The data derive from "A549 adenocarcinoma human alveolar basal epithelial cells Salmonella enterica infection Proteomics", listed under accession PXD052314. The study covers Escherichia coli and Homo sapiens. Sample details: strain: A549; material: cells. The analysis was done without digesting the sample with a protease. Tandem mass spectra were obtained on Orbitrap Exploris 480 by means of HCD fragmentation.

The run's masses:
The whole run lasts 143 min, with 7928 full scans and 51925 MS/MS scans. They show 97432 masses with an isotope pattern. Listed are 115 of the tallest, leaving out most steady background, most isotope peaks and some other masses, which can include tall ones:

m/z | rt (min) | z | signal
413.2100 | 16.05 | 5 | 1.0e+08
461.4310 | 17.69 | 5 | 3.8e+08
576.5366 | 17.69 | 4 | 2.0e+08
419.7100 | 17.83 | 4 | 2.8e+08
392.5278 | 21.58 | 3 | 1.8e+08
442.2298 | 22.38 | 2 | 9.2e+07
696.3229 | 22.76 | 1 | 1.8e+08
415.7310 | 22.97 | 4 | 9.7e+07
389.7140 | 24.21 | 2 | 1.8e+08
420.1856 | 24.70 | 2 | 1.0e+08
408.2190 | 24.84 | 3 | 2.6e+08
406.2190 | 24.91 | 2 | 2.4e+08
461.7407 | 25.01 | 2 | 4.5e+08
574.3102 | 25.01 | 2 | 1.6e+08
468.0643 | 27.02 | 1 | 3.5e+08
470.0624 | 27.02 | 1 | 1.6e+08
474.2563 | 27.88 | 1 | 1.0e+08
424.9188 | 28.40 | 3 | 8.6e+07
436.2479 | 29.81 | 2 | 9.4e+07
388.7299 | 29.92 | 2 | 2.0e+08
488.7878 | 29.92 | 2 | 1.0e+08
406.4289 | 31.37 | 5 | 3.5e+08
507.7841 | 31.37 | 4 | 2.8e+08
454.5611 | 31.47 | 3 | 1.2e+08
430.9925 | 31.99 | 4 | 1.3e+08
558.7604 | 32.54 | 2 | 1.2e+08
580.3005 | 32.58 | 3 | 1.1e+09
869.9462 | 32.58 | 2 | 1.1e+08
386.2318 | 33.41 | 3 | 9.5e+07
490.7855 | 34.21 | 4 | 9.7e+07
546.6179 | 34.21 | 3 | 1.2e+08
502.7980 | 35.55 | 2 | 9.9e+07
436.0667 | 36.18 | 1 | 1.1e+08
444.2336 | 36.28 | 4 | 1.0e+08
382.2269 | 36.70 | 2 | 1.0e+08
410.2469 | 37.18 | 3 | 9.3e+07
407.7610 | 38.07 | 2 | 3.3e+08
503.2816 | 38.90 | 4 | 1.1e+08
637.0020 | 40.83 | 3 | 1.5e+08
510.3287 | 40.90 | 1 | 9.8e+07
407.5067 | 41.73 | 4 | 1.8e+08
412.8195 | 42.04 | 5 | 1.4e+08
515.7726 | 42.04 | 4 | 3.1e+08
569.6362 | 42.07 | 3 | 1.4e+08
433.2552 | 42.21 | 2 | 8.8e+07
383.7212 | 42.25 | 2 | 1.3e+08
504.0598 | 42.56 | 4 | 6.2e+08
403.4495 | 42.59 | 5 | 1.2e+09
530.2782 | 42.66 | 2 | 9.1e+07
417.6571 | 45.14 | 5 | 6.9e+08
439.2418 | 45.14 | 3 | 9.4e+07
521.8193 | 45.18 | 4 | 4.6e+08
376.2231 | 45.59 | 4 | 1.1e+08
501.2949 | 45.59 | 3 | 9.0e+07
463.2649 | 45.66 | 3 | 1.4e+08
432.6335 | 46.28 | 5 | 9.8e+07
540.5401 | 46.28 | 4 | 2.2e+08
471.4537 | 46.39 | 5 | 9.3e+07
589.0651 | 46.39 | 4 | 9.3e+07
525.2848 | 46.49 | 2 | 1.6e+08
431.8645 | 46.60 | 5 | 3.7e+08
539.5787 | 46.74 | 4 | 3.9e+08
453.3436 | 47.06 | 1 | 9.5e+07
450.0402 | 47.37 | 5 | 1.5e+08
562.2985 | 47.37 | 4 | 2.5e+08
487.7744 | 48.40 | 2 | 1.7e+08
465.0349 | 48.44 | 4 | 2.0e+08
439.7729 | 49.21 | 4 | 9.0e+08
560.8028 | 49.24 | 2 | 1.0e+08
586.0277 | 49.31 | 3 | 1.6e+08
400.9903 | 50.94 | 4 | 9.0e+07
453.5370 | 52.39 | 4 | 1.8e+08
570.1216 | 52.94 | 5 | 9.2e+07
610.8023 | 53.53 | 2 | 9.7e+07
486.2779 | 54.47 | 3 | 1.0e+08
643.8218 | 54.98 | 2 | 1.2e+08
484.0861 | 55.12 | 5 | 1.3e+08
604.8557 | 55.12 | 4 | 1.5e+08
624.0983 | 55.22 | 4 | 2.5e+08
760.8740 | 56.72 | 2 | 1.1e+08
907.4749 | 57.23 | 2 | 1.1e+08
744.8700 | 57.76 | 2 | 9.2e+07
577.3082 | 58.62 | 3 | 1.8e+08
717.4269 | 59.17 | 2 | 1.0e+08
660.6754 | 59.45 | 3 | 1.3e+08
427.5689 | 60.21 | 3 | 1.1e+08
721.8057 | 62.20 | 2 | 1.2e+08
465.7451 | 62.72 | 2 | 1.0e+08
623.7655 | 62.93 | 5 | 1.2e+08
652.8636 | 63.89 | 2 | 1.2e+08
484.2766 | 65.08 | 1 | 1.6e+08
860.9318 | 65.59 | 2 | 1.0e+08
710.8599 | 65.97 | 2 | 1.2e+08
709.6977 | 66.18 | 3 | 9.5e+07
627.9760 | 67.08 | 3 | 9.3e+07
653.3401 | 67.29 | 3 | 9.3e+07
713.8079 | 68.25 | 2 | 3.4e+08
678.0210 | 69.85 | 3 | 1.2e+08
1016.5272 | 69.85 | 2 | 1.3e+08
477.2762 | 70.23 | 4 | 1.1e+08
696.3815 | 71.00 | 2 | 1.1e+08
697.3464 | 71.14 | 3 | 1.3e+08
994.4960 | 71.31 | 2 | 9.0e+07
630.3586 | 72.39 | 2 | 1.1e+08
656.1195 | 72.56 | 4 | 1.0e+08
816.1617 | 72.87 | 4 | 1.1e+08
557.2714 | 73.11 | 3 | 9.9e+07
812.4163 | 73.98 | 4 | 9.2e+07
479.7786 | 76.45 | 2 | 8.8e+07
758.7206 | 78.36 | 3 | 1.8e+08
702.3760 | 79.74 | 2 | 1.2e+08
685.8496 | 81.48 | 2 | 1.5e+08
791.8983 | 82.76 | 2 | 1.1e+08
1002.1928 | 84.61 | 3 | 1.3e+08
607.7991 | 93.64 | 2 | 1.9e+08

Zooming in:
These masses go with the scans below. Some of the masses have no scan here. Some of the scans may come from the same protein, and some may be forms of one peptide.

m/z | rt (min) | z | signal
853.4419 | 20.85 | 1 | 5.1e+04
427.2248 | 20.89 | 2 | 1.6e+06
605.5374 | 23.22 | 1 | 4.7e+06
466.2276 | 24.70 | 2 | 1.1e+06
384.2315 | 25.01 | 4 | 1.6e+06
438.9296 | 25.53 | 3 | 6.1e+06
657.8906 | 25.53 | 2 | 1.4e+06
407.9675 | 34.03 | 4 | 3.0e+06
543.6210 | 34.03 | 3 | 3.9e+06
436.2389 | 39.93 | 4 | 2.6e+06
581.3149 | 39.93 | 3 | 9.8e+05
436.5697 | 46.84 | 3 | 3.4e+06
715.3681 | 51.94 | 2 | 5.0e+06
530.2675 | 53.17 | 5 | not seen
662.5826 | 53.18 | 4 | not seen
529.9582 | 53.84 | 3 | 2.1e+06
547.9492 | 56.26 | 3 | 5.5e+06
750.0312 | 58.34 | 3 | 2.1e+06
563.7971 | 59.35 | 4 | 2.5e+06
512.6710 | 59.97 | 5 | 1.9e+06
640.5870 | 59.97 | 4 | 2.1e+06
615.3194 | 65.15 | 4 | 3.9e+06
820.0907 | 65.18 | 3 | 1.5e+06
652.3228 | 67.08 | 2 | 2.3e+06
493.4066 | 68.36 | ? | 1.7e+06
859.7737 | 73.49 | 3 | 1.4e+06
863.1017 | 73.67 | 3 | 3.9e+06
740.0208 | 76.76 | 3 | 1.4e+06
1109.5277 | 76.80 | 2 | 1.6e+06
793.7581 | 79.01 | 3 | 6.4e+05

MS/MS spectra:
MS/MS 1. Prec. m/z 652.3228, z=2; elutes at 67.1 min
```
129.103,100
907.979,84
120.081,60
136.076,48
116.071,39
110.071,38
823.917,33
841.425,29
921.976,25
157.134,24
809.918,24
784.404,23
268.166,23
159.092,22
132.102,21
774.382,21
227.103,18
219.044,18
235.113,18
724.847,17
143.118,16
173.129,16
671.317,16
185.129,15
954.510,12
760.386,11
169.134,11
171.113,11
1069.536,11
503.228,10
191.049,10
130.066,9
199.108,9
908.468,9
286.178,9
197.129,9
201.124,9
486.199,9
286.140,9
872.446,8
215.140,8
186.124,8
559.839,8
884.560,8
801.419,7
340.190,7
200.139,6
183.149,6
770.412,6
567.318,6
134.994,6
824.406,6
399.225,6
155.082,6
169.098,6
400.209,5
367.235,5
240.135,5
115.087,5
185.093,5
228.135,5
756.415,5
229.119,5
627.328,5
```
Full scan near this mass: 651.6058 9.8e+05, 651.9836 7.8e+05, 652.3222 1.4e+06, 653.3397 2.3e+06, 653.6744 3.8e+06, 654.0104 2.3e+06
Peptide candidates:
  KEMNPALGIDCL, confident, 99%
Protein: T-complex protein 1 subunit epsilon (CCT5, P48643)
Peak assignments: 132.10 -> y1, 235.11 -> y2, 240.14 -> b2-H2O, 486.20 -> b4-NH3, 503.23 -> b4, 671.32 -> b6, 784.40 -> b7, 801.42 -> y8, 824.41 -> b8-NH3, 841.43 -> b8, 954.51 -> b9, 1069.54 -> b10

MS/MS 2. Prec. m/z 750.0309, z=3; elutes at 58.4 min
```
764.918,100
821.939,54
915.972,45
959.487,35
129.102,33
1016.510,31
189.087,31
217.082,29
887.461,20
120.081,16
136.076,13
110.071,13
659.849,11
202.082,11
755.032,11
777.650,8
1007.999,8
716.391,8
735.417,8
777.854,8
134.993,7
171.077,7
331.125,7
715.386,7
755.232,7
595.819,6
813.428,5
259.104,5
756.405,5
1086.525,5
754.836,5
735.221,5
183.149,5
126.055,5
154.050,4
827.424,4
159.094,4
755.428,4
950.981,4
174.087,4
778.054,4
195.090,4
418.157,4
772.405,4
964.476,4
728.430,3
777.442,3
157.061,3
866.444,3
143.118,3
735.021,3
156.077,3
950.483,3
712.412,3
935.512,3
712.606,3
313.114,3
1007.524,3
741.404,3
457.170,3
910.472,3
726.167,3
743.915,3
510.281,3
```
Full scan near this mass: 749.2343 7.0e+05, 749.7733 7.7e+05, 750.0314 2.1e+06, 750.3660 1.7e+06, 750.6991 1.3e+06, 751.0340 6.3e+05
Peptide candidates:
  SENSGMNPIQTMTEVRARQV, fairly confident, 90%
Protein: T-complex protein 1 subunit epsilon (CCT5, P48643)
Peak assignments: 174.09 -> int(NS-CO), 189.09 -> a2, 202.08 -> int(NS), 217.08 -> b2, 259.10 -> int(NSG), 313.11 -> b3-H2O, 331.13 -> b3, 418.16 -> b4, 457.17 -> b5-H2O, 595.82 -> y10++, 659.85 -> y11++, 716.39 -> y12++, 756.41 -> y13-NH3++, 764.92 -> y13++, 813.43 -> y14-NH3++, 821.94 -> y14++, 887.46 -> y15++, 915.97 -> y16++, 950.48 -> y17-H2O++, 950.98 -> y17-NH3++, 959.49 -> y17++, 1008.00 -> y18-NH3++, 1016.51 -> y18++

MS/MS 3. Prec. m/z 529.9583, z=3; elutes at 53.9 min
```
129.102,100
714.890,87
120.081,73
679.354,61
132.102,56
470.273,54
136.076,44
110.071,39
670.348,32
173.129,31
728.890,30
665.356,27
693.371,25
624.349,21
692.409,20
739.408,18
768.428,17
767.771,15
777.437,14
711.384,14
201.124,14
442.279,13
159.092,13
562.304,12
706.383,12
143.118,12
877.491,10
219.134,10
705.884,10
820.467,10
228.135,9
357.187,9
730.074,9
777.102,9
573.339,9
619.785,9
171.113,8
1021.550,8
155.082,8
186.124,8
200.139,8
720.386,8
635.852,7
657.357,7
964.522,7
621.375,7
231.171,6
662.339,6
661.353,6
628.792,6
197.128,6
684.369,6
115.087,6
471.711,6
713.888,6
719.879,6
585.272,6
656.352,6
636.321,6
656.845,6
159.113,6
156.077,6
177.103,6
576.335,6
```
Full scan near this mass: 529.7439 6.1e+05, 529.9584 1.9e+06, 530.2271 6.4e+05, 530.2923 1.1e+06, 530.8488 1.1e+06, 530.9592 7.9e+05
Peptide candidates:
  REALPGSGQARFSVL, confident, 99%
Protein: Putative protein-lysine deacylase ABHD14B (ABHD14B, Q96IU4)
Peak assignments: 120.08 -> imm(F), 132.10 -> y1, 155.08 -> int(PG), 231.17 -> y2, 357.19 -> b3, 442.28 -> a4, 470.27 -> b4, 562.30 -> b11++, 621.38 -> y5, 624.35 -> b6, 670.35 -> b13-H2O++, 679.35 -> b13++, 692.41 -> y6, 693.37 -> b7-H2O, 711.38 -> b7, 719.88 -> b14-H2O++, 720.39 -> b14-H2O++ isotope, 728.89 -> b14++, 820.47 -> y7, 877.49 -> y8, 964.52 -> y9, 1021.55 -> y10

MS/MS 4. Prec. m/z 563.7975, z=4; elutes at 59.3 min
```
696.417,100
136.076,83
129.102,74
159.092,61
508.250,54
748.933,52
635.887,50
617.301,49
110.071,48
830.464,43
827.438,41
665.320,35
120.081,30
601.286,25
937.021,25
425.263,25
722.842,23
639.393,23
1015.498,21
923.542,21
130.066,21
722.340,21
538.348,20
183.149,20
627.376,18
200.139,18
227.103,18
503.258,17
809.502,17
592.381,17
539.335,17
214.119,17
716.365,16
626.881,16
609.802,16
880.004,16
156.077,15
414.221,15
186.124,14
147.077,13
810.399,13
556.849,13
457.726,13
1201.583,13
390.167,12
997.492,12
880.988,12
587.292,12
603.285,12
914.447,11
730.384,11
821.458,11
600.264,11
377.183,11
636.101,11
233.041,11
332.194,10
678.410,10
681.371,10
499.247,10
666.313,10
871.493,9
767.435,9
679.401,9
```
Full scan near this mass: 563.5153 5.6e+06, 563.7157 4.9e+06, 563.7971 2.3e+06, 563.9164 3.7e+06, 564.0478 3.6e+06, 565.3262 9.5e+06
Peptide candidates:
  HGIRFSSETWQNLGTLHRL, confident, 99%
Protein: Putative protein-lysine deacylase ABHD14B (ABHD14B, Q96IU4)
Peak assignments: 110.07 -> imm(H), 120.08 -> imm(F), 159.09 -> imm(W), 425.26 -> y3, 457.73 -> b8++, 499.25 -> b9-H2O++, 508.25 -> b9++, 538.35 -> y4, 601.29 -> b10++, 639.39 -> y5, 665.32 -> b11++, 678.41 -> y6-H2O, 679.40 -> y6-NH3, 696.42 -> y6, 722.34 -> b12++, 722.84 -> b12++ isotope, 809.50 -> y7, 914.45 -> b8, 923.54 -> y8, 997.49 -> b9-H2O, 1015.50 -> b9, 1201.58 -> b10

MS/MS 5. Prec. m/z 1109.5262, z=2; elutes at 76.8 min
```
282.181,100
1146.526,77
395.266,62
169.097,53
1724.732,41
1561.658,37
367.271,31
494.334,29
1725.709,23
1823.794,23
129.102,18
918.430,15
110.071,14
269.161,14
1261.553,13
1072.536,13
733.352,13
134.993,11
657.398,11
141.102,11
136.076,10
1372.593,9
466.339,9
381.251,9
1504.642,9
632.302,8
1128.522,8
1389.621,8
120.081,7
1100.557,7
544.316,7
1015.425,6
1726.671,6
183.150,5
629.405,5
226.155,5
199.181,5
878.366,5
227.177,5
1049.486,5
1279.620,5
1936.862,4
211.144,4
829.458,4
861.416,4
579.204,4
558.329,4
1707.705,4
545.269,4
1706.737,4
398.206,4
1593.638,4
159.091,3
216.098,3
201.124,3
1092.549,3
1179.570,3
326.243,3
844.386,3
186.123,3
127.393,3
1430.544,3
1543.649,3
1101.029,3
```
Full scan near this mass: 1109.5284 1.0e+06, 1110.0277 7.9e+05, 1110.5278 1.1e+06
Peptide candidates:
  PALIVYGDQDPMGQTSFEHL, confident, 99%
Protein: Putative protein-lysine deacylase ABHD14B (ABHD14B, Q96IU4)
Peak assignments: 110.07 -> imm(H), 120.08 -> imm(F), 136.08 -> imm(Y), 141.10 -> a2, 169.10 -> b2, 199.18 -> int(LI-CO), 227.18 -> int(LI), 269.16 -> y2, 282.18 -> b3, 326.24 -> int(LIV), 367.27 -> a4, 395.27 -> b4, 398.21 -> y3, 466.34 -> a5, 494.33 -> b5, 545.27 -> y4, 629.41 -> a6, 632.30 -> y5, 657.40 -> b6, 733.35 -> y6, 844.39 -> y7-NH3, 861.42 -> y7, 918.43 -> y8, 1072.54 -> b10, 1101.03 -> parent-NH3++, 1128.52 -> y10-H2O, 1146.53 -> y10, 1261.55 -> y11, 1372.59 -> y12-NH3, 1389.62 -> y12, 1504.64 -> y13, 1543.65 -> y14-H2O, 1561.66 -> y14, 1707.71 -> y15-NH3, 1724.73 -> y15, 1823.79 -> y16, 1936.86 -> y17

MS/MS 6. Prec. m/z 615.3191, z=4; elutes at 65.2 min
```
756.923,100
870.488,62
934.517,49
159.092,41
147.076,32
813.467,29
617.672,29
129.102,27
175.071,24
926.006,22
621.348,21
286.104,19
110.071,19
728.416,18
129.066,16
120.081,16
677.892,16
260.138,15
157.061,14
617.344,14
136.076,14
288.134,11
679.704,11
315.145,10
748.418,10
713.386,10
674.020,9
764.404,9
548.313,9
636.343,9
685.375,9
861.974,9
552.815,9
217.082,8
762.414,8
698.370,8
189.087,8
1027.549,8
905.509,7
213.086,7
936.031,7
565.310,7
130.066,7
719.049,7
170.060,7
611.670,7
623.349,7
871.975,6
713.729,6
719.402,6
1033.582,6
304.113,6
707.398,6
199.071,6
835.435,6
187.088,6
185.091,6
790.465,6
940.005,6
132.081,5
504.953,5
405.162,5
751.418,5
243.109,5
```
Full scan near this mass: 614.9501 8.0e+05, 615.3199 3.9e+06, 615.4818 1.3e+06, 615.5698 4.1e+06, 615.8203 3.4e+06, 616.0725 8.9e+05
Peptide candidates:
  SSETWQNLGTLHRLAQAGYRAV, confident, 99%
Protein: Putative protein-lysine deacylase ABHD14B (ABHD14B, Q96IU4)
Peak assignments: 110.07 -> imm(H), 129.07 -> int(AG), 136.08 -> imm(Y), 147.08 -> a2, 157.06 -> b2-H2O, 159.09 -> imm(W), 175.07 -> b2, 189.09 -> int(SE-CO), 199.07 -> int(SE-H2O), 217.08 -> int(SE), 243.11 -> int(QN), 260.14 -> int(TW-CO), 286.10 -> b3-H2O, 288.13 -> int(TW), 304.11 -> b3, 315.15 -> int(WQ), 405.16 -> b4, 504.95 -> y14+++, 552.82 -> y10++, 565.31 -> y5, 621.35 -> y11++, 623.35 -> y17+++, 636.34 -> y6, 677.89 -> y12++, 685.38 -> y18+++, 719.05 -> y19+++, 719.40 -> y13-H2O++, 728.42 -> y13++, 748.42 -> y14-NH3++, 756.92 -> y14++, 764.40 -> y7, 813.47 -> y15++, 835.44 -> y8, 861.97 -> y16-NH3++, 870.49 -> y16++, 926.01 -> y17-NH3++, 934.52 -> y17++, 1027.55 -> y18++

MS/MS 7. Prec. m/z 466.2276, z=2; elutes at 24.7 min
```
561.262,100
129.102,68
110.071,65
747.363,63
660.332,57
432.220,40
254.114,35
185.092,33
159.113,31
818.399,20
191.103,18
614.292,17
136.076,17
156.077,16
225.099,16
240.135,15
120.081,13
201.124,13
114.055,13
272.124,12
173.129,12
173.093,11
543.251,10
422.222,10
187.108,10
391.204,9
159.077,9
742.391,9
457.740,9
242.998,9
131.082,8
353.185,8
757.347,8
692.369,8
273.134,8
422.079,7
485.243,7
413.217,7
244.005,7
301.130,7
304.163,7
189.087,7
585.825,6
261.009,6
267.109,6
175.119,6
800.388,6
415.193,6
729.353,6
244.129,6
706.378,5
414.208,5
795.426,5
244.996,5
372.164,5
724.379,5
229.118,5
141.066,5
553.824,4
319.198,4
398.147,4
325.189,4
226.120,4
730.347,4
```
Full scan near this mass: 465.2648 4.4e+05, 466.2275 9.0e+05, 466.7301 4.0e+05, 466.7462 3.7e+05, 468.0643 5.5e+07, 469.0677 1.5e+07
Peptide candidates:
  [+42.0106]-AASVEQRE, confident, 99%
Protein: Putative protein-lysine deacylase ABHD14B (ABHD14B, Q96IU4)
Peak assignments: 114.06 -> b1, 131.08 -> int(AS-CO), 141.07 -> int(AS-H2O), 159.08 -> int(AS), 159.11 -> int(SV-CO), 185.09 -> b2, 187.11 -> int(SV), 201.12 -> int(VE-CO), 229.12 -> int(VE), 244.13 -> a3, 254.11 -> b3-H2O, 272.12 -> b3, 304.16 -> y2, 353.19 -> b4-H2O, 414.21 -> y3-H2O, 415.19 -> y3-NH3, 432.22 -> y3, 543.25 -> y4-H2O, 561.26 -> y4, 660.33 -> y5, 729.35 -> y6-H2O, 747.36 -> y6, 800.39 -> y7-H2O, 818.40 -> y7
Looks chimeric with: HSFLEKTA (2+, m/z 466.75): 191.10 -> y2, 225.10 -> b2, 319.20 -> y3, 372.16 -> b3, 614.29 -> b5, 742.39 -> b6, 795.43 -> y7

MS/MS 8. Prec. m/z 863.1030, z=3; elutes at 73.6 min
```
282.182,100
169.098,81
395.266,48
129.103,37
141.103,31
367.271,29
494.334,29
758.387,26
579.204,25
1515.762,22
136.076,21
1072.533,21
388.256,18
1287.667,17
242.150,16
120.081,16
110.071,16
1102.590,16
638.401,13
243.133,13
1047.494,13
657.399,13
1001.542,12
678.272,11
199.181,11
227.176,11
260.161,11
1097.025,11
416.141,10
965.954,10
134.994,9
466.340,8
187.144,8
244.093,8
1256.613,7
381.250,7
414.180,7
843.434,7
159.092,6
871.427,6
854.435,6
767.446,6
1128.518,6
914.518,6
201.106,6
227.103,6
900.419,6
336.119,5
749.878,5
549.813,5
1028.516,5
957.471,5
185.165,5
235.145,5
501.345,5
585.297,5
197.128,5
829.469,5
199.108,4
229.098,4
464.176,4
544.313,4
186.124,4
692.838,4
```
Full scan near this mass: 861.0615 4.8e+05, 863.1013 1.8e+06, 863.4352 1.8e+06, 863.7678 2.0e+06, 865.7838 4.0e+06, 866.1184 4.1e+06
Relative to scan 5, the neutral mass is about 369.25 Da heavier. Recurring here: scan 5's b2, b3, b4, b5, b6 and b10. Moved by the same mass: that scan's y2 to 638.40 (y5 here), y3 to 767.45 (y6 here), y4 to 914.52 (y7 here), y5 to 1001.54 (y8 here), y6 to 1102.59 (y9 here).
Peptide candidates:
  PALIVYGDQDPMGQTSFEHLKQL, confident, 99%
Protein: Putative protein-lysine deacylase ABHD14B (ABHD14B, Q96IU4)
Peak assignments: 110.07 -> imm(H), 120.08 -> imm(F), 136.08 -> imm(Y), 141.10 -> a2, 169.10 -> b2, 199.18 -> int(LI-CO), 227.18 -> int(LI), 242.15 -> y2-H2O, 243.13 -> y2-NH3, 244.09 -> int(DQ), 260.16 -> y2, 282.18 -> b3, 336.12 -> int(YGD), 367.27 -> a4, 388.26 -> y3, 395.27 -> b4, 414.18 -> int(FEH), 416.14 -> int(GDQD), 464.18 -> int(YGDQ), 466.34 -> a5, 494.33 -> b5, 501.35 -> y4, 638.40 -> y5, 657.40 -> b6, 749.88 -> y13-NH3++, 758.39 -> y13++, 767.45 -> y6, 914.52 -> y7, 965.95 -> y17++, 1001.54 -> y8, 1047.49 -> y18++, 1072.53 -> b10, 1097.03 -> y19++, 1102.59 -> y9, 1287.67 -> y11, 1515.76 -> y13

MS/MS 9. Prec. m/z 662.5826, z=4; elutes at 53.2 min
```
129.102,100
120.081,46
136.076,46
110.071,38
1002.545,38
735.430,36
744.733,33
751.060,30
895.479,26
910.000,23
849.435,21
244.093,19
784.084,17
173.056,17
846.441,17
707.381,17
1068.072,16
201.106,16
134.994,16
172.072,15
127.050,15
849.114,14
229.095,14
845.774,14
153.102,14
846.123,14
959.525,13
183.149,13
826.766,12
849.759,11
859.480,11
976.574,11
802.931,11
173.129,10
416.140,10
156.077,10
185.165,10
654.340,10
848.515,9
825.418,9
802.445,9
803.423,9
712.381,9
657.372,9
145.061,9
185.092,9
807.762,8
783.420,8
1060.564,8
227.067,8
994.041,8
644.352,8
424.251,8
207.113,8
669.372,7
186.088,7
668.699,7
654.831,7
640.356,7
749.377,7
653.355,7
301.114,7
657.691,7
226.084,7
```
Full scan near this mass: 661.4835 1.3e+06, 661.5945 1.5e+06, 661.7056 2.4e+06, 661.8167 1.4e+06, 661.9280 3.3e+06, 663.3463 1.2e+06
Peptide candidates:
  GDQDPMGQTSFEHLKQLPNHRVL, fairly confident, 90%
Protein: Putative protein-lysine deacylase ABHD14B (ABHD14B, Q96IU4)
Peak assignments: 110.07 -> imm(H), 120.08 -> imm(F), 145.06 -> a2, 173.06 -> b2, 301.11 -> b3, 416.14 -> b4, 668.70 -> y17+++, 712.38 -> y18+++, 735.43 -> y6, 744.73 -> y19+++, 848.52 -> y7, 859.48 -> y14++, 910.00 -> y15++, 976.57 -> y8, 994.04 -> y17-NH3++, 1002.55 -> y17++, 1068.07 -> y18++

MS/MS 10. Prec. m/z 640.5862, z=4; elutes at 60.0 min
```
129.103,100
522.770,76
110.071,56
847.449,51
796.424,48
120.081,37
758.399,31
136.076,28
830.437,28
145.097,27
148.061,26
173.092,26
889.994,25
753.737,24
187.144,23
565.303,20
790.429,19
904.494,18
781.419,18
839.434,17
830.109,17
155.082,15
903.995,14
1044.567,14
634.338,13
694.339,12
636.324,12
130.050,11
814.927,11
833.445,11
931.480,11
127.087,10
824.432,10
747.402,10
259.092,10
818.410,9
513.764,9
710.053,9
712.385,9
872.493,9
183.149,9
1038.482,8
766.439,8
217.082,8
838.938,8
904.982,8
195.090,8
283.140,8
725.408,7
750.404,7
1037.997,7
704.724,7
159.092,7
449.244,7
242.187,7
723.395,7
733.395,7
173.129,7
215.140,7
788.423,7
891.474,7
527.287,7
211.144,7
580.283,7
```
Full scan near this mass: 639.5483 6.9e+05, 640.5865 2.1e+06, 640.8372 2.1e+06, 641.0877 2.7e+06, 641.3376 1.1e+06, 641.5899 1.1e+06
Peptide candidates:
  ATQMVRMILKIDDIRKPGESEE, confident, 99%
Protein: T-complex protein 1 subunit epsilon (CCT5, P48643)
Peak assignments: 130.05 -> y1-H2O, 145.10 -> a2, 148.06 -> y1, 155.08 -> b2-H2O, 173.09 -> b2, 259.09 -> y2-H2O, 283.14 -> b3-H2O, 513.76 -> y9-H2O++, 522.77 -> y9++, 580.28 -> y10++, 636.32 -> parent-NH3++++, 694.34 -> y12++, 710.05 -> y18+++, 753.74 -> y19+++, 758.40 -> b13++, 796.42 -> y20+++, 814.93 -> y14++, 818.41 -> b7, 830.11 -> y21+++, 830.44 -> y21+++ isotope, 931.48 -> b8, 1044.57 -> b9

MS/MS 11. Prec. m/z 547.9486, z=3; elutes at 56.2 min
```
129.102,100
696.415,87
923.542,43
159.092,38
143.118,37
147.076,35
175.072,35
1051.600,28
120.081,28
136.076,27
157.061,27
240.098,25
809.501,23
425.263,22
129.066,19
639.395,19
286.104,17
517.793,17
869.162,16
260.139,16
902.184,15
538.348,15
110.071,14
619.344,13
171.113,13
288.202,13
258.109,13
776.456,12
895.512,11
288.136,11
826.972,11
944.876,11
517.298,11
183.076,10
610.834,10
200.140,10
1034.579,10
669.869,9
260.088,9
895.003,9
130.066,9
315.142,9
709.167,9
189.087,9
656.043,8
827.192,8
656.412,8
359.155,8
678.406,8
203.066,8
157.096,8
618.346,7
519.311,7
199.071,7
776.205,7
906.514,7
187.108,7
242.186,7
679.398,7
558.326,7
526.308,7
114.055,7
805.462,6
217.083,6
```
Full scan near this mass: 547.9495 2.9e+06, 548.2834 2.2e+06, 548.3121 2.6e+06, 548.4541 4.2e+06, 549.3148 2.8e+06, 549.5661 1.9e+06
Compared with scan 4, this peptide measures about 610.34 Da lighter. The peaks in common include that scan's y3, y4, y5, y6, y7 and y8.
Peptide candidates:
  SSETWQNLGTLHRL, confident, 99%
Protein: Putative protein-lysine deacylase ABHD14B (ABHD14B, Q96IU4)
Peak assignments: 110.07 -> imm(H), 143.12 -> int(LG-CO), 147.08 -> a2, 157.06 -> b2-H2O, 159.09 -> imm(W), 171.11 -> int(LG), 175.07 -> b2, 189.09 -> int(SE-CO), 199.07 -> int(SE-H2O), 217.08 -> int(SE), 260.14 -> int(TW-CO), 286.10 -> b3-H2O, 288.14 -> int(TW), 288.20 -> y2, 425.26 -> y3, 517.30 -> y9-H2O++, 517.79 -> y9-NH3++, 526.31 -> y9++, 538.35 -> y4, 610.83 -> y10-NH3++, 619.34 -> y10++, 639.40 -> y5, 669.87 -> y11++, 678.41 -> y6-H2O, 696.42 -> y6, 809.50 -> y7, 906.51 -> y8-NH3, 923.54 -> y8, 1034.58 -> y9-NH3, 1051.60 -> y9

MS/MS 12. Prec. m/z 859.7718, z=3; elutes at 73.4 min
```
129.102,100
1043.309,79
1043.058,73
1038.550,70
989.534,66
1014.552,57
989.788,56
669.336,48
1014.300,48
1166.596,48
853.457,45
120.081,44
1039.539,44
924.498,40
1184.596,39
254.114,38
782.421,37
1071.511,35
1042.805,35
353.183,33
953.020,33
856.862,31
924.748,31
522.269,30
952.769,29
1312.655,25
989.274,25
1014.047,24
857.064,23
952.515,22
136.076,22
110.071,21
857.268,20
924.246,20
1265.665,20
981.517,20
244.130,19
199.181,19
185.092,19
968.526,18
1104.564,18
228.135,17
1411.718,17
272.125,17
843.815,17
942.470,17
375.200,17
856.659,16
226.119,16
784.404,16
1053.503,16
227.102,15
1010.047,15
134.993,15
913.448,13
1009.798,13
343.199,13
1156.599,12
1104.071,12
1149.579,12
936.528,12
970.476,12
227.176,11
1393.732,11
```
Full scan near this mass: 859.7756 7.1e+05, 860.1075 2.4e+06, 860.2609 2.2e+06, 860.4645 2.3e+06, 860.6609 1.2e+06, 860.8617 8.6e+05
Peptide candidates:
  [+42.0106]-AASVEQREGTIQVQGQALFFREA, confident, 99%
Protein: Putative protein-lysine deacylase ABHD14B (ABHD14B, Q96IU4)
Peak assignments: 120.08 -> imm(F), 185.09 -> b2, 228.14 -> int(QV), 244.13 -> a3, 254.11 -> b3-H2O, 272.13 -> b3, 343.20 -> int(TIQ), 353.18 -> b4-H2O, 375.20 -> y3, 522.27 -> y4, 669.34 -> y5, 782.42 -> y6, 784.40 -> b7, 853.46 -> y7, 913.45 -> b8, 981.52 -> y8, 1038.55 -> y9, 1039.54 -> y18++, 1053.50 -> b10-H2O, 1071.51 -> b10, 1104.07 -> y19++, 1104.56 -> y19++ isotope, 1149.58 -> y10-NH3, 1156.60 -> a11, 1166.60 -> y10, 1184.60 -> b11, 1265.67 -> y11, 1312.66 -> b12, 1393.73 -> y12, 1411.72 -> b13

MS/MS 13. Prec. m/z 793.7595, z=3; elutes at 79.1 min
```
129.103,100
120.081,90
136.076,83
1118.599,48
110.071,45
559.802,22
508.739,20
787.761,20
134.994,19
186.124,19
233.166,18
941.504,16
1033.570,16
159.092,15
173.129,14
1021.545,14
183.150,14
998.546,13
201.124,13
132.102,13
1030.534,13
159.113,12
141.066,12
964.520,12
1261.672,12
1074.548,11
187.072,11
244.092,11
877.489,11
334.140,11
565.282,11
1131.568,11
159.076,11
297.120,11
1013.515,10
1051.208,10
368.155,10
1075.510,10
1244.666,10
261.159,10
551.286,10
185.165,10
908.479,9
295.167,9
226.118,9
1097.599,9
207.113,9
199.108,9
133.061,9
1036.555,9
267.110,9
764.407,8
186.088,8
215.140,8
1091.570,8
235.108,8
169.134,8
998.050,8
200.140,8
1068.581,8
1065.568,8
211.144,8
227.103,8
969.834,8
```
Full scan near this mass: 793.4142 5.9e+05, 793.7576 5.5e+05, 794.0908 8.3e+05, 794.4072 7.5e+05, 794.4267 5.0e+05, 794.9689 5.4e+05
Against scan 3, the neutral mass is about 791.40 Da heavier. Shared peaks include scan 3's y1, y8, y9 and y10. Moved by the same mass: that scan's b4 to 1261.67 (b11 here).
Peptide candidates:
  QGQALFFREALPGSGQARFSVL, fairly confident, 90%
Protein: Putative protein-lysine deacylase ABHD14B (ABHD14B, Q96IU4)
Peak assignments: 120.08 -> imm(F), 132.10 -> y1, 186.09 -> b2, 297.12 -> b3-NH3, 368.16 -> b4-NH3, 551.29 -> y11-NH3++, 559.80 -> y11++, 787.76 -> parent-H2O+++, 877.49 -> y8, 941.50 -> y17++, 964.52 -> y9, 998.05 -> y18++, 998.55 -> y18++ isotope, 1021.55 -> y10, 1033.57 -> y19++, 1097.60 -> y20++, 1118.60 -> y11, 1131.57 -> b10-NH3, 1261.67 -> b11

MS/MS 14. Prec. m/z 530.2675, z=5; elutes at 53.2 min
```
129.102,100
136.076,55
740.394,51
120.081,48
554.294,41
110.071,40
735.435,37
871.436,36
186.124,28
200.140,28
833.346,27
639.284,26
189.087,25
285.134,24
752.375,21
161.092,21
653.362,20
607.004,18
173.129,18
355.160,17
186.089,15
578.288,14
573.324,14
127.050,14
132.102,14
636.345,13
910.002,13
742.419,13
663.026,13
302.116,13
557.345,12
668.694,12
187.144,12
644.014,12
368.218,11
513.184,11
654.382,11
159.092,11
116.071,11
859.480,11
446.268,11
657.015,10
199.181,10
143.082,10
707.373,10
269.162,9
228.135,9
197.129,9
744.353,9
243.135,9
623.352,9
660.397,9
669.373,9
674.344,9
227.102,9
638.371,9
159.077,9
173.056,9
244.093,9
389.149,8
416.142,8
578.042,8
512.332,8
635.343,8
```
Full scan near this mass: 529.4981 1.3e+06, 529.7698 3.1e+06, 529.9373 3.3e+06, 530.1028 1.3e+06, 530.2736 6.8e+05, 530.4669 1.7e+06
The same neutral mass as scan 9, in a different charge state and at about the same time. Recurring here: that scan's b2, b4, y6, y14++, y15++ and y17+++.
Peptide candidates:
  GDQDPMGQTSFEHLKQLPNHRVL, fairly confident, 90%
Protein: Putative protein-lysine deacylase ABHD14B (ABHD14B, Q96IU4)
Peak assignments: 110.07 -> imm(H), 120.08 -> imm(F), 132.10 -> y1, 173.06 -> b2, 368.22 -> y6++, 416.14 -> b4, 513.18 -> b5, 573.32 -> y14+++, 607.00 -> y15+++, 638.37 -> y5, 668.69 -> y17+++, 735.44 -> y6, 742.42 -> y12++, 859.48 -> y14++, 910.00 -> y15++

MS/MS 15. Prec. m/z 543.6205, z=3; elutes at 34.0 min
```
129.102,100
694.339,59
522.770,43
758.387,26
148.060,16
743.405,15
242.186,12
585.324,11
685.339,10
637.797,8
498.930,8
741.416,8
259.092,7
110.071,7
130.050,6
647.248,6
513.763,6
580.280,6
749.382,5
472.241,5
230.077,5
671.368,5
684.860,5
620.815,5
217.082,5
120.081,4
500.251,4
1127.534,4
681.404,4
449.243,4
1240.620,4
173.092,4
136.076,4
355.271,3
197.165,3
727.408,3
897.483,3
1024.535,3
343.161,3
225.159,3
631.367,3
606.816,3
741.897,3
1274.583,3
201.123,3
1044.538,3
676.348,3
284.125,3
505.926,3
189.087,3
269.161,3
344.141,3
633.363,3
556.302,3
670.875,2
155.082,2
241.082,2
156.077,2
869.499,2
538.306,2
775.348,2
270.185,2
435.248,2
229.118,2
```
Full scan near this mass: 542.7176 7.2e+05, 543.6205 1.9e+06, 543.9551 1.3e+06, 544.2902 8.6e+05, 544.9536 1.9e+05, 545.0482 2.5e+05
Compared with scan 10, the neutral mass is about 930.48 Da lighter. Recurring here: scan 10's y1, y9++, y10++ and y12++.
Peptide candidates:
  LKIDDIRKPGESEE, confident, 99%
Protein: T-complex protein 1 subunit epsilon (CCT5, P48643)
Peak assignments: 130.05 -> y1-H2O, 148.06 -> y1, 155.08 -> int(PG), 189.09 -> int(ES-CO), 201.12 -> int(ID-CO), 217.08 -> int(ES), 225.16 -> b2-NH3, 229.12 -> int(ID), 242.19 -> b2, 259.09 -> y2-H2O, 284.13 -> int(PGE), 355.27 -> b3, 472.24 -> int(KIDD), 505.93 -> y13+++, 513.76 -> y9-H2O++, 522.77 -> y9++, 580.28 -> y10++, 585.32 -> b5, 633.36 -> b11++, 637.80 -> y11++, 647.25 -> y6, 685.34 -> y12-H2O++, 694.34 -> y12++, 749.38 -> y13-H2O++, 758.39 -> y13++, 775.35 -> y7, 1044.54 -> y9, 1274.58 -> y11

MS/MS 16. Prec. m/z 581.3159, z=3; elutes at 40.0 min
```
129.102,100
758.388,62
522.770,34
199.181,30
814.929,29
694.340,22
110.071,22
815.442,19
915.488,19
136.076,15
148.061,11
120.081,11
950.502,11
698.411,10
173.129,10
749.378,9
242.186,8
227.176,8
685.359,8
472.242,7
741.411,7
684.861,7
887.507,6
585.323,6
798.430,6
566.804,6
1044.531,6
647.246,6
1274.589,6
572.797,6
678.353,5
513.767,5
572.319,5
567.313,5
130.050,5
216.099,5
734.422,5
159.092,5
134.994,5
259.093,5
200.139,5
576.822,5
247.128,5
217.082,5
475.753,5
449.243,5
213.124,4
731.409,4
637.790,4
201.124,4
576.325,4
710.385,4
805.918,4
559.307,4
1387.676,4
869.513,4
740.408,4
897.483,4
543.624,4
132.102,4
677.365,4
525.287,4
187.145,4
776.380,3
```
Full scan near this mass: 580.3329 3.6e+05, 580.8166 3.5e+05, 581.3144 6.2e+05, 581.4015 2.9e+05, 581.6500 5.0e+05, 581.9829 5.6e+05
Against scan 15, the neutral mass is about 113.09 Da heavier. Shared peaks include scan 15's y1, y9, y9++, y11, y12++ and y13++. Shifted by that mass, divided by the ion's charge: scan 15's b5 to 698.41 (b6 here), y13+++ to 543.62 (y14+++ here).
Peptide candidates:
  ILKIDDIRKPGESEE, confident, 99%
Protein: T-complex protein 1 subunit epsilon (CCT5, P48643)
Peak assignments: 130.05 -> y1-H2O, 148.06 -> y1, 199.18 -> a2, 227.18 -> b2, 259.09 -> y2-H2O, 472.24 -> int(KIDD), 513.77 -> y9-H2O++, 522.77 -> y9++, 543.62 -> y14+++, 694.34 -> y12++, 698.41 -> b6, 749.38 -> y13-H2O++, 758.39 -> y13++, 805.92 -> y14-H2O++, 814.93 -> y14++, 1044.53 -> y9, 1274.59 -> y11, 1387.68 -> y12

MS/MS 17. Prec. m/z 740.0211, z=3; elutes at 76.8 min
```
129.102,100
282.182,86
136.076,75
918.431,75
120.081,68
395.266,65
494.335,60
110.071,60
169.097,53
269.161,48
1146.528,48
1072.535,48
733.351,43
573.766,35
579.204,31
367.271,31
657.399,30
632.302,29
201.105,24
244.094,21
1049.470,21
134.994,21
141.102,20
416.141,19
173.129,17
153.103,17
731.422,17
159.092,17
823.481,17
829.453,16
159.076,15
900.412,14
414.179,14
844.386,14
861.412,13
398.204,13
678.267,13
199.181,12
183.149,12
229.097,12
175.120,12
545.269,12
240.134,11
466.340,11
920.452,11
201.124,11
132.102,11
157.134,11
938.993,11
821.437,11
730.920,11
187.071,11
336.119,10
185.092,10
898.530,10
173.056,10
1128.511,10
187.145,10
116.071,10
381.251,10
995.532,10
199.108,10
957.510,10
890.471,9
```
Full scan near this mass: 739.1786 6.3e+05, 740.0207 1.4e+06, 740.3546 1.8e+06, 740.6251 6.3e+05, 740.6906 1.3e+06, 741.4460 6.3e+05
The same neutral mass as scan 5, in a different charge state and at about the same time. Recurring here: that scan's y2, y3, y4, y5, y6, y7, y8 and y10.
Peptide candidates:
  PALIVYGDQDPMGQTSFEHL, confident, 99%
Protein: Putative protein-lysine deacylase ABHD14B (ABHD14B, Q96IU4)
Peak assignments: 110.07 -> imm(H), 120.08 -> imm(F), 132.10 -> y1, 136.08 -> imm(Y), 141.10 -> a2, 169.10 -> b2, 173.06 -> int(GD), 244.09 -> int(DQ), 269.16 -> y2, 282.18 -> b3, 336.12 -> int(YGD), 367.27 -> a4, 395.27 -> b4, 398.20 -> y3, 414.18 -> int(FEH), 416.14 -> int(GDQD), 466.34 -> a5, 494.34 -> b5, 545.27 -> y4, 573.77 -> y10++, 632.30 -> y5, 657.40 -> b6, 733.35 -> y6, 829.45 -> b8, 844.39 -> y7-NH3, 861.41 -> y7, 918.43 -> y8, 957.51 -> b9, 1049.47 -> y9, 1072.54 -> b10, 1128.51 -> y10-H2O, 1146.53 -> y10

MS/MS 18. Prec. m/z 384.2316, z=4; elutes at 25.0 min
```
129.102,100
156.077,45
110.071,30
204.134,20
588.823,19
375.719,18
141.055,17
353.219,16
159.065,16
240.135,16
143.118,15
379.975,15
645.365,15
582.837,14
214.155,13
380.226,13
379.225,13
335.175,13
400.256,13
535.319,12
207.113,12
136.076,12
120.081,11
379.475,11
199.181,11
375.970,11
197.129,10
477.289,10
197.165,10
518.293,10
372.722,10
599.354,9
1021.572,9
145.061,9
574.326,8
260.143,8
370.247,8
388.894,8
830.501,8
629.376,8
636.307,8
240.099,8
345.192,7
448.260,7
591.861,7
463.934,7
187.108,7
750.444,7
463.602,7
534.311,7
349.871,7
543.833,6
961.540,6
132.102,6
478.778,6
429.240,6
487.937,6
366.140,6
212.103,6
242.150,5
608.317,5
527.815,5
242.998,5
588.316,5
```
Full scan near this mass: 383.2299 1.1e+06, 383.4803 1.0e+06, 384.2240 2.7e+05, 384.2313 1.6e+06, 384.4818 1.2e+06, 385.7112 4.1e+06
Peptide candidates:
  KQLPNHRVLIMKG, confident, 99%
Protein: Putative protein-lysine deacylase ABHD14B (ABHD14B, Q96IU4)
Peak assignments: 110.07 -> imm(H), 120.08 -> b2-H2O++, 187.11 -> y2-NH3, 204.13 -> y2, 335.18 -> y3, 353.22 -> b3-NH3, 370.25 -> b3, 379.98 -> parent-NH3++++, 380.23 -> parent-NH3++++ isotope, 388.89 -> y10+++, 429.24 -> b7-NH3++, 448.26 -> y4, 477.29 -> y8++, 478.78 -> b8-NH3++, 534.31 -> y9++, 535.32 -> b9-NH3++, 543.83 -> b9++, 574.33 -> y10-NH3++, 582.84 -> y10++, 591.86 -> b10-NH3++

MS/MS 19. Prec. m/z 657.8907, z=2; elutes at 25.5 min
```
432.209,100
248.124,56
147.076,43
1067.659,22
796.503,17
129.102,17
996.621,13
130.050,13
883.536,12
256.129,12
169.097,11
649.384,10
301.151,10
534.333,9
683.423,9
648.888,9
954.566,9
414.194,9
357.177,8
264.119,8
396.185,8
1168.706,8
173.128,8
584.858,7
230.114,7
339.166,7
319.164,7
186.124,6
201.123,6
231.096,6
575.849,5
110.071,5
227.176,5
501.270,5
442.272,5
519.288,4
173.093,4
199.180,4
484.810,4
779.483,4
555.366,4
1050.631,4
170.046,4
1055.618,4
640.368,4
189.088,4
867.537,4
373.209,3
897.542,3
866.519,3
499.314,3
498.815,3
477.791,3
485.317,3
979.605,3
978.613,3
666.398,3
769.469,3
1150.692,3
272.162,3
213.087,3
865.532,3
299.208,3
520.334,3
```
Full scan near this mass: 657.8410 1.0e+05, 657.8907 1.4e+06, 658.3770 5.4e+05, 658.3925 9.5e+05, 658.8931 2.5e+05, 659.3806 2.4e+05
Peptide candidates:
  IGKKQQISLATQ, confident, 99%
Protein: T-complex protein 1 subunit epsilon (CCT5, P48643)
Peak assignments: 130.05 -> y1-NH3, 147.08 -> y1, 173.09 -> int(AT), 173.13 -> int(IS-CO), 186.12 -> int(GK), 201.12 -> int(IS), 230.11 -> y2-H2O, 231.10 -> y2-NH3, 248.12 -> y2, 272.16 -> int(SLA), 299.21 -> b3, 301.15 -> y3-H2O, 319.16 -> y3, 373.21 -> int(SLAT), 442.27 -> b8++, 498.82 -> b9++, 499.31 -> b9++ isotope, 501.27 -> y5-H2O, 534.33 -> b10++, 555.37 -> b5, 575.85 -> b11-H2O++, 584.86 -> b11++, 648.89 -> parent-H2O++, 649.38 -> parent-NH3++, 666.40 -> b6-NH3, 683.42 -> b6, 779.48 -> b7-NH3, 796.50 -> b7, 865.53 -> b8-H2O, 866.52 -> b8-NH3, 883.54 -> b8, 978.61 -> b9-H2O, 996.62 -> b9, 1050.63 -> b10-NH3, 1067.66 -> b10, 1150.69 -> b11-H2O, 1168.71 -> b11

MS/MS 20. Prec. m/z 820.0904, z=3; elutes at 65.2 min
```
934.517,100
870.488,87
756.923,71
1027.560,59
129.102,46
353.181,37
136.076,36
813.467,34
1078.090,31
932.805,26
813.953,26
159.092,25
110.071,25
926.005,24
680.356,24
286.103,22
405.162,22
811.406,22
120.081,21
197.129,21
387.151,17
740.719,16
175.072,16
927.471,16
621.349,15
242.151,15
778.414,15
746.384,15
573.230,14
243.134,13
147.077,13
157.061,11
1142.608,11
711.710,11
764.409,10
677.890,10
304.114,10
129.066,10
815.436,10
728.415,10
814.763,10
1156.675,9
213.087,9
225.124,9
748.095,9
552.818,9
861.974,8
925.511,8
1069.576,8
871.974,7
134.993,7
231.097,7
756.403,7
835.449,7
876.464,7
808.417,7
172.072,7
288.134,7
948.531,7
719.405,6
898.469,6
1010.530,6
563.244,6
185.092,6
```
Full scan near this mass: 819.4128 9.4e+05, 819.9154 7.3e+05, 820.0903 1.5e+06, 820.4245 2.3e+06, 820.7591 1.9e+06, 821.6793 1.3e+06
Same neutral mass as scan 6, at another charge and at about the same time. Shared peaks include scan 6's y11++, y12++, y13++, y14++, y15++, y16++, y17++ and y18++.
Peptide candidates:
  SSETWQNLGTLHRLAQAGYRAV, confident, 99%
Protein: Putative protein-lysine deacylase ABHD14B (ABHD14B, Q96IU4)
Peak assignments: 110.07 -> imm(H), 129.07 -> int(AG), 136.08 -> imm(Y), 147.08 -> a2, 157.06 -> b2-H2O, 159.09 -> imm(W), 175.07 -> b2, 213.09 -> int(ET-H2O), 231.10 -> int(ET), 286.10 -> b3-H2O, 288.13 -> int(TW), 304.11 -> b3, 387.15 -> b4-H2O, 405.16 -> b4, 552.82 -> y10++, 573.23 -> b5-H2O, 621.35 -> y11++, 677.89 -> y12++, 719.41 -> y13-H2O++, 728.42 -> y13++, 756.92 -> y14++, 764.41 -> y7, 813.47 -> y15++, 835.45 -> y8, 861.97 -> y16-NH3++, 870.49 -> y16++, 925.51 -> y17-H2O++, 926.01 -> y17-NH3++, 934.52 -> y17++, 948.53 -> y9, 1027.56 -> y18++, 1069.58 -> y19-NH3++, 1078.09 -> y19++, 1142.61 -> y20++

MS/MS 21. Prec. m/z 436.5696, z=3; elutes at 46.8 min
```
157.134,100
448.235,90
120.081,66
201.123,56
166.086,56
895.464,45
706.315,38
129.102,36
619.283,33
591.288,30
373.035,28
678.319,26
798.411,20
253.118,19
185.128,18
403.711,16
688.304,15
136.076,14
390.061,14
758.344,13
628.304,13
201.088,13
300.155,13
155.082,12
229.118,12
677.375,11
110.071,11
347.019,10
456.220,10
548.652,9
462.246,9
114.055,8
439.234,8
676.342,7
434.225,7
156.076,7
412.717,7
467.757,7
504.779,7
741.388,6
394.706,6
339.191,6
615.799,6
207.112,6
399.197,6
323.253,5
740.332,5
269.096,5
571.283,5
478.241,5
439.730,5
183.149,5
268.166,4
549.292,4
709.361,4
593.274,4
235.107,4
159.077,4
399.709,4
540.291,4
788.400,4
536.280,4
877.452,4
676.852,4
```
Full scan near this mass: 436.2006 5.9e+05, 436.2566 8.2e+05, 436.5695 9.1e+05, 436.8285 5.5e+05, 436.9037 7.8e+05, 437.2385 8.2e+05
Peptide candidates:
  AIDLPGLGHSKEA, confident, 99%
Protein: Putative protein-lysine deacylase ABHD14B (ABHD14B, Q96IU4)
Peak assignments: 110.07 -> imm(H), 157.13 -> a2, 185.13 -> b2, 201.09 -> y2-H2O, 268.17 -> int(LPG), 300.16 -> b3, 399.71 -> y8++, 434.23 -> y4, 439.23 -> y9-H2O++, 448.24 -> y9++, 462.25 -> int(PGLGH), 504.78 -> y10++, 571.28 -> y5, 628.30 -> y6, 741.39 -> y7, 798.41 -> y8, 877.45 -> y9-H2O, 895.46 -> y9

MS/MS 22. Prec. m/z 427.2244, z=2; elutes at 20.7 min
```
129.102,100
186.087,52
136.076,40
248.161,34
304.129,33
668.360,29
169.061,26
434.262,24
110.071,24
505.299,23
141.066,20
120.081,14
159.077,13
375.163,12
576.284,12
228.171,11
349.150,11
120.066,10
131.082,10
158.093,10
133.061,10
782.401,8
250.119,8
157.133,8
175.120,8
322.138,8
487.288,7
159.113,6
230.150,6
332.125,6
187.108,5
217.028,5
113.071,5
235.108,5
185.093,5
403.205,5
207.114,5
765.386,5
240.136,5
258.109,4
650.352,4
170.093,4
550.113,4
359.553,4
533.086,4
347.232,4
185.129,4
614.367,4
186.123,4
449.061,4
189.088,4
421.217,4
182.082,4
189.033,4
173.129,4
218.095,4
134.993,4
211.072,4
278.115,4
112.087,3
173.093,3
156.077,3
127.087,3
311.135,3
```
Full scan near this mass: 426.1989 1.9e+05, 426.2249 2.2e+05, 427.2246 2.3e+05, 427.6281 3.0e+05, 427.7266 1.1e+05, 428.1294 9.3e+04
Peptide candidates:
  ANYASVKT, confident, 99%
Protein: Putative protein-lysine deacylase ABHD14B (ABHD14B, Q96IU4)
Peak assignments: 120.07 -> y1, 131.08 -> int(AS-CO), 136.08 -> imm(Y), 141.07 -> int(AS-H2O), 158.09 -> a2, 159.08 -> int(AS), 159.11 -> int(SV-CO), 169.06 -> b2-NH3, 186.09 -> b2, 187.11 -> int(SV), 207.11 -> int(YA-CO), 228.17 -> int(VK), 230.15 -> y2-H2O, 235.11 -> int(YA), 248.16 -> y2, 250.12 -> int(NY-CO), 278.12 -> int(NY), 304.13 -> int(YAS-H2O), 322.14 -> int(YAS), 332.13 -> b3-NH3, 347.23 -> y3, 349.15 -> b3, 434.26 -> y4, 487.29 -> y5-H2O, 505.30 -> y5, 650.35 -> y6-H2O, 668.36 -> y6, 765.39 -> y7-NH3, 782.40 -> y7

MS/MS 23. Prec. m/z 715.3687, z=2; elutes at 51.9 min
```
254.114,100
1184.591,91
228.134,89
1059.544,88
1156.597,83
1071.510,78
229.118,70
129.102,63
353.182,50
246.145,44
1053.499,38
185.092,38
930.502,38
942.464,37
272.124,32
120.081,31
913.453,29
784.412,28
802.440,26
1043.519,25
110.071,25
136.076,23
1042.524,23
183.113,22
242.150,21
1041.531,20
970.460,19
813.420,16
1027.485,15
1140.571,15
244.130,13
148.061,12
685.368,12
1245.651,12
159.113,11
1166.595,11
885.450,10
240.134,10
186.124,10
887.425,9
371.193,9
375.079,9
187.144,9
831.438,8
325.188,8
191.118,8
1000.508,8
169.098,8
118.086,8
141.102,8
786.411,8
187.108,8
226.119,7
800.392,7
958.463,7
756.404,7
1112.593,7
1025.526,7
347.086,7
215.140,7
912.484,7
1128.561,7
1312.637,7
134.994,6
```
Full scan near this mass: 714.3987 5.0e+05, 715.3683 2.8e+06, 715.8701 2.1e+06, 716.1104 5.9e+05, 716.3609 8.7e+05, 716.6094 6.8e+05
Relative to scan 7, the neutral mass is about 498.28 Da heavier. The peaks in common include that scan's b2 and b3. Shifted by that mass: that scan's y2 to 802.44 (y7 here), y3 to 930.50 (y8 here), y4 to 1059.54 (y9 here), y6 to 1245.65 (y11 here).
Peptide candidates:
  [+42.0106]-AASVEQREGTIQV, confident, 99%
Protein: Putative protein-lysine deacylase ABHD14B (ABHD14B, Q96IU4)
Peak assignments: 118.09 -> y1, 159.11 -> int(SV-CO), 169.10 -> int(SV-H2O), 185.09 -> b2, 187.11 -> int(SV), 187.14 -> int(TI-CO), 215.14 -> int(TI), 228.13 -> y2-H2O, 229.12 -> y2-NH3, 242.15 -> int(IQ), 244.13 -> a3, 246.15 -> y2, 254.11 -> b3-H2O, 272.12 -> b3, 353.18 -> b4-H2O, 371.19 -> b4, 802.44 -> y7, 912.48 -> y8-H2O, 930.50 -> y8, 942.46 -> a9, 970.46 -> b9, 1041.53 -> y9-H2O, 1042.52 -> y9-NH3, 1043.52 -> a10, 1053.50 -> b10-H2O, 1059.54 -> y9, 1071.51 -> b10, 1156.60 -> a11, 1184.59 -> b11, 1245.65 -> y11

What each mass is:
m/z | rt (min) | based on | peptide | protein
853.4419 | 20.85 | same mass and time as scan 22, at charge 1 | ANYASVKT | ABHD14B
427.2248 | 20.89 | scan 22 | ANYASVKT | ABHD14B
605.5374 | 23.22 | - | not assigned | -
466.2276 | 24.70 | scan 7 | [+42.0106]-AASVEQRE | ABHD14B
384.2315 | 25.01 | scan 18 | KQLPNHRVLIMKG | ABHD14B
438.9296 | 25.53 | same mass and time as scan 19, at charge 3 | IGKKQQISLATQ | CCT5
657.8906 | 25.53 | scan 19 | IGKKQQISLATQ | CCT5
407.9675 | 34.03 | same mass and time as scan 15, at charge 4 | LKIDDIRKPGESEE | CCT5
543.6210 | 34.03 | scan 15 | LKIDDIRKPGESEE | CCT5
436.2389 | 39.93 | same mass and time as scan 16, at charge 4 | ILKIDDIRKPGESEE | CCT5
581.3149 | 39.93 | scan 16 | ILKIDDIRKPGESEE | CCT5
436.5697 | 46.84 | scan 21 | AIDLPGLGHSKEA | ABHD14B
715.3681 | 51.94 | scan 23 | [+42.0106]-AASVEQREGTIQV | ABHD14B
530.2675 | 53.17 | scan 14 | GDQDPMGQTSFEHLKQLPNHRVL | ABHD14B
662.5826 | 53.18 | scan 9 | GDQDPMGQTSFEHLKQLPNHRVL | ABHD14B
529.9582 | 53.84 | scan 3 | REALPGSGQARFSVL | ABHD14B
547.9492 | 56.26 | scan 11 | SSETWQNLGTLHRL | ABHD14B
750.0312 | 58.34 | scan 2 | SENSGMNPIQTMTEVRARQV | CCT5
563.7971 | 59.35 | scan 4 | HGIRFSSETWQNLGTLHRL | ABHD14B
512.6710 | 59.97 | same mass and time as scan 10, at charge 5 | ATQMVRMILKIDDIRKPGESEE | CCT5
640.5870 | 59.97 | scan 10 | ATQMVRMILKIDDIRKPGESEE | CCT5
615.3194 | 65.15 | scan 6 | SSETWQNLGTLHRLAQAGYRAV | ABHD14B
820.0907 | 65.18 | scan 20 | SSETWQNLGTLHRLAQAGYRAV | ABHD14B
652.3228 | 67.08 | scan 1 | KEMNPALGIDCL | CCT5
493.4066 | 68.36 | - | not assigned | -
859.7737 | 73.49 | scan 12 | [+42.0106]-AASVEQREGTIQVQGQALFFREA | ABHD14B
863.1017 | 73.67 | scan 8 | PALIVYGDQDPMGQTSFEHLKQL | ABHD14B
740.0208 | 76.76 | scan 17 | PALIVYGDQDPMGQTSFEHL | ABHD14B
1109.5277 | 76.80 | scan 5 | PALIVYGDQDPMGQTSFEHL | ABHD14B
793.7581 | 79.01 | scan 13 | QGQALFFREALPGSGQARFSVL | ABHD14B

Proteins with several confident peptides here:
- Scans 1, 2, 10, 15, 16 and 19: 6 peptides of T-complex protein 1 subunit epsilon (CCT5, P48643). These scans cover residues 463-494 and 511-541 of its 541 residues.
- Scans 3, 4, 5, 6, 7, 8, 9, 11, 12, 13, 14, 17, 18, 20, 21, 22 and 23: 14 peptides of Putative protein-lysine deacylase ABHD14B (ABHD14B, Q96IU4). These scans cover residues 2-36, 39-78 and 145-185 of its 210 residues.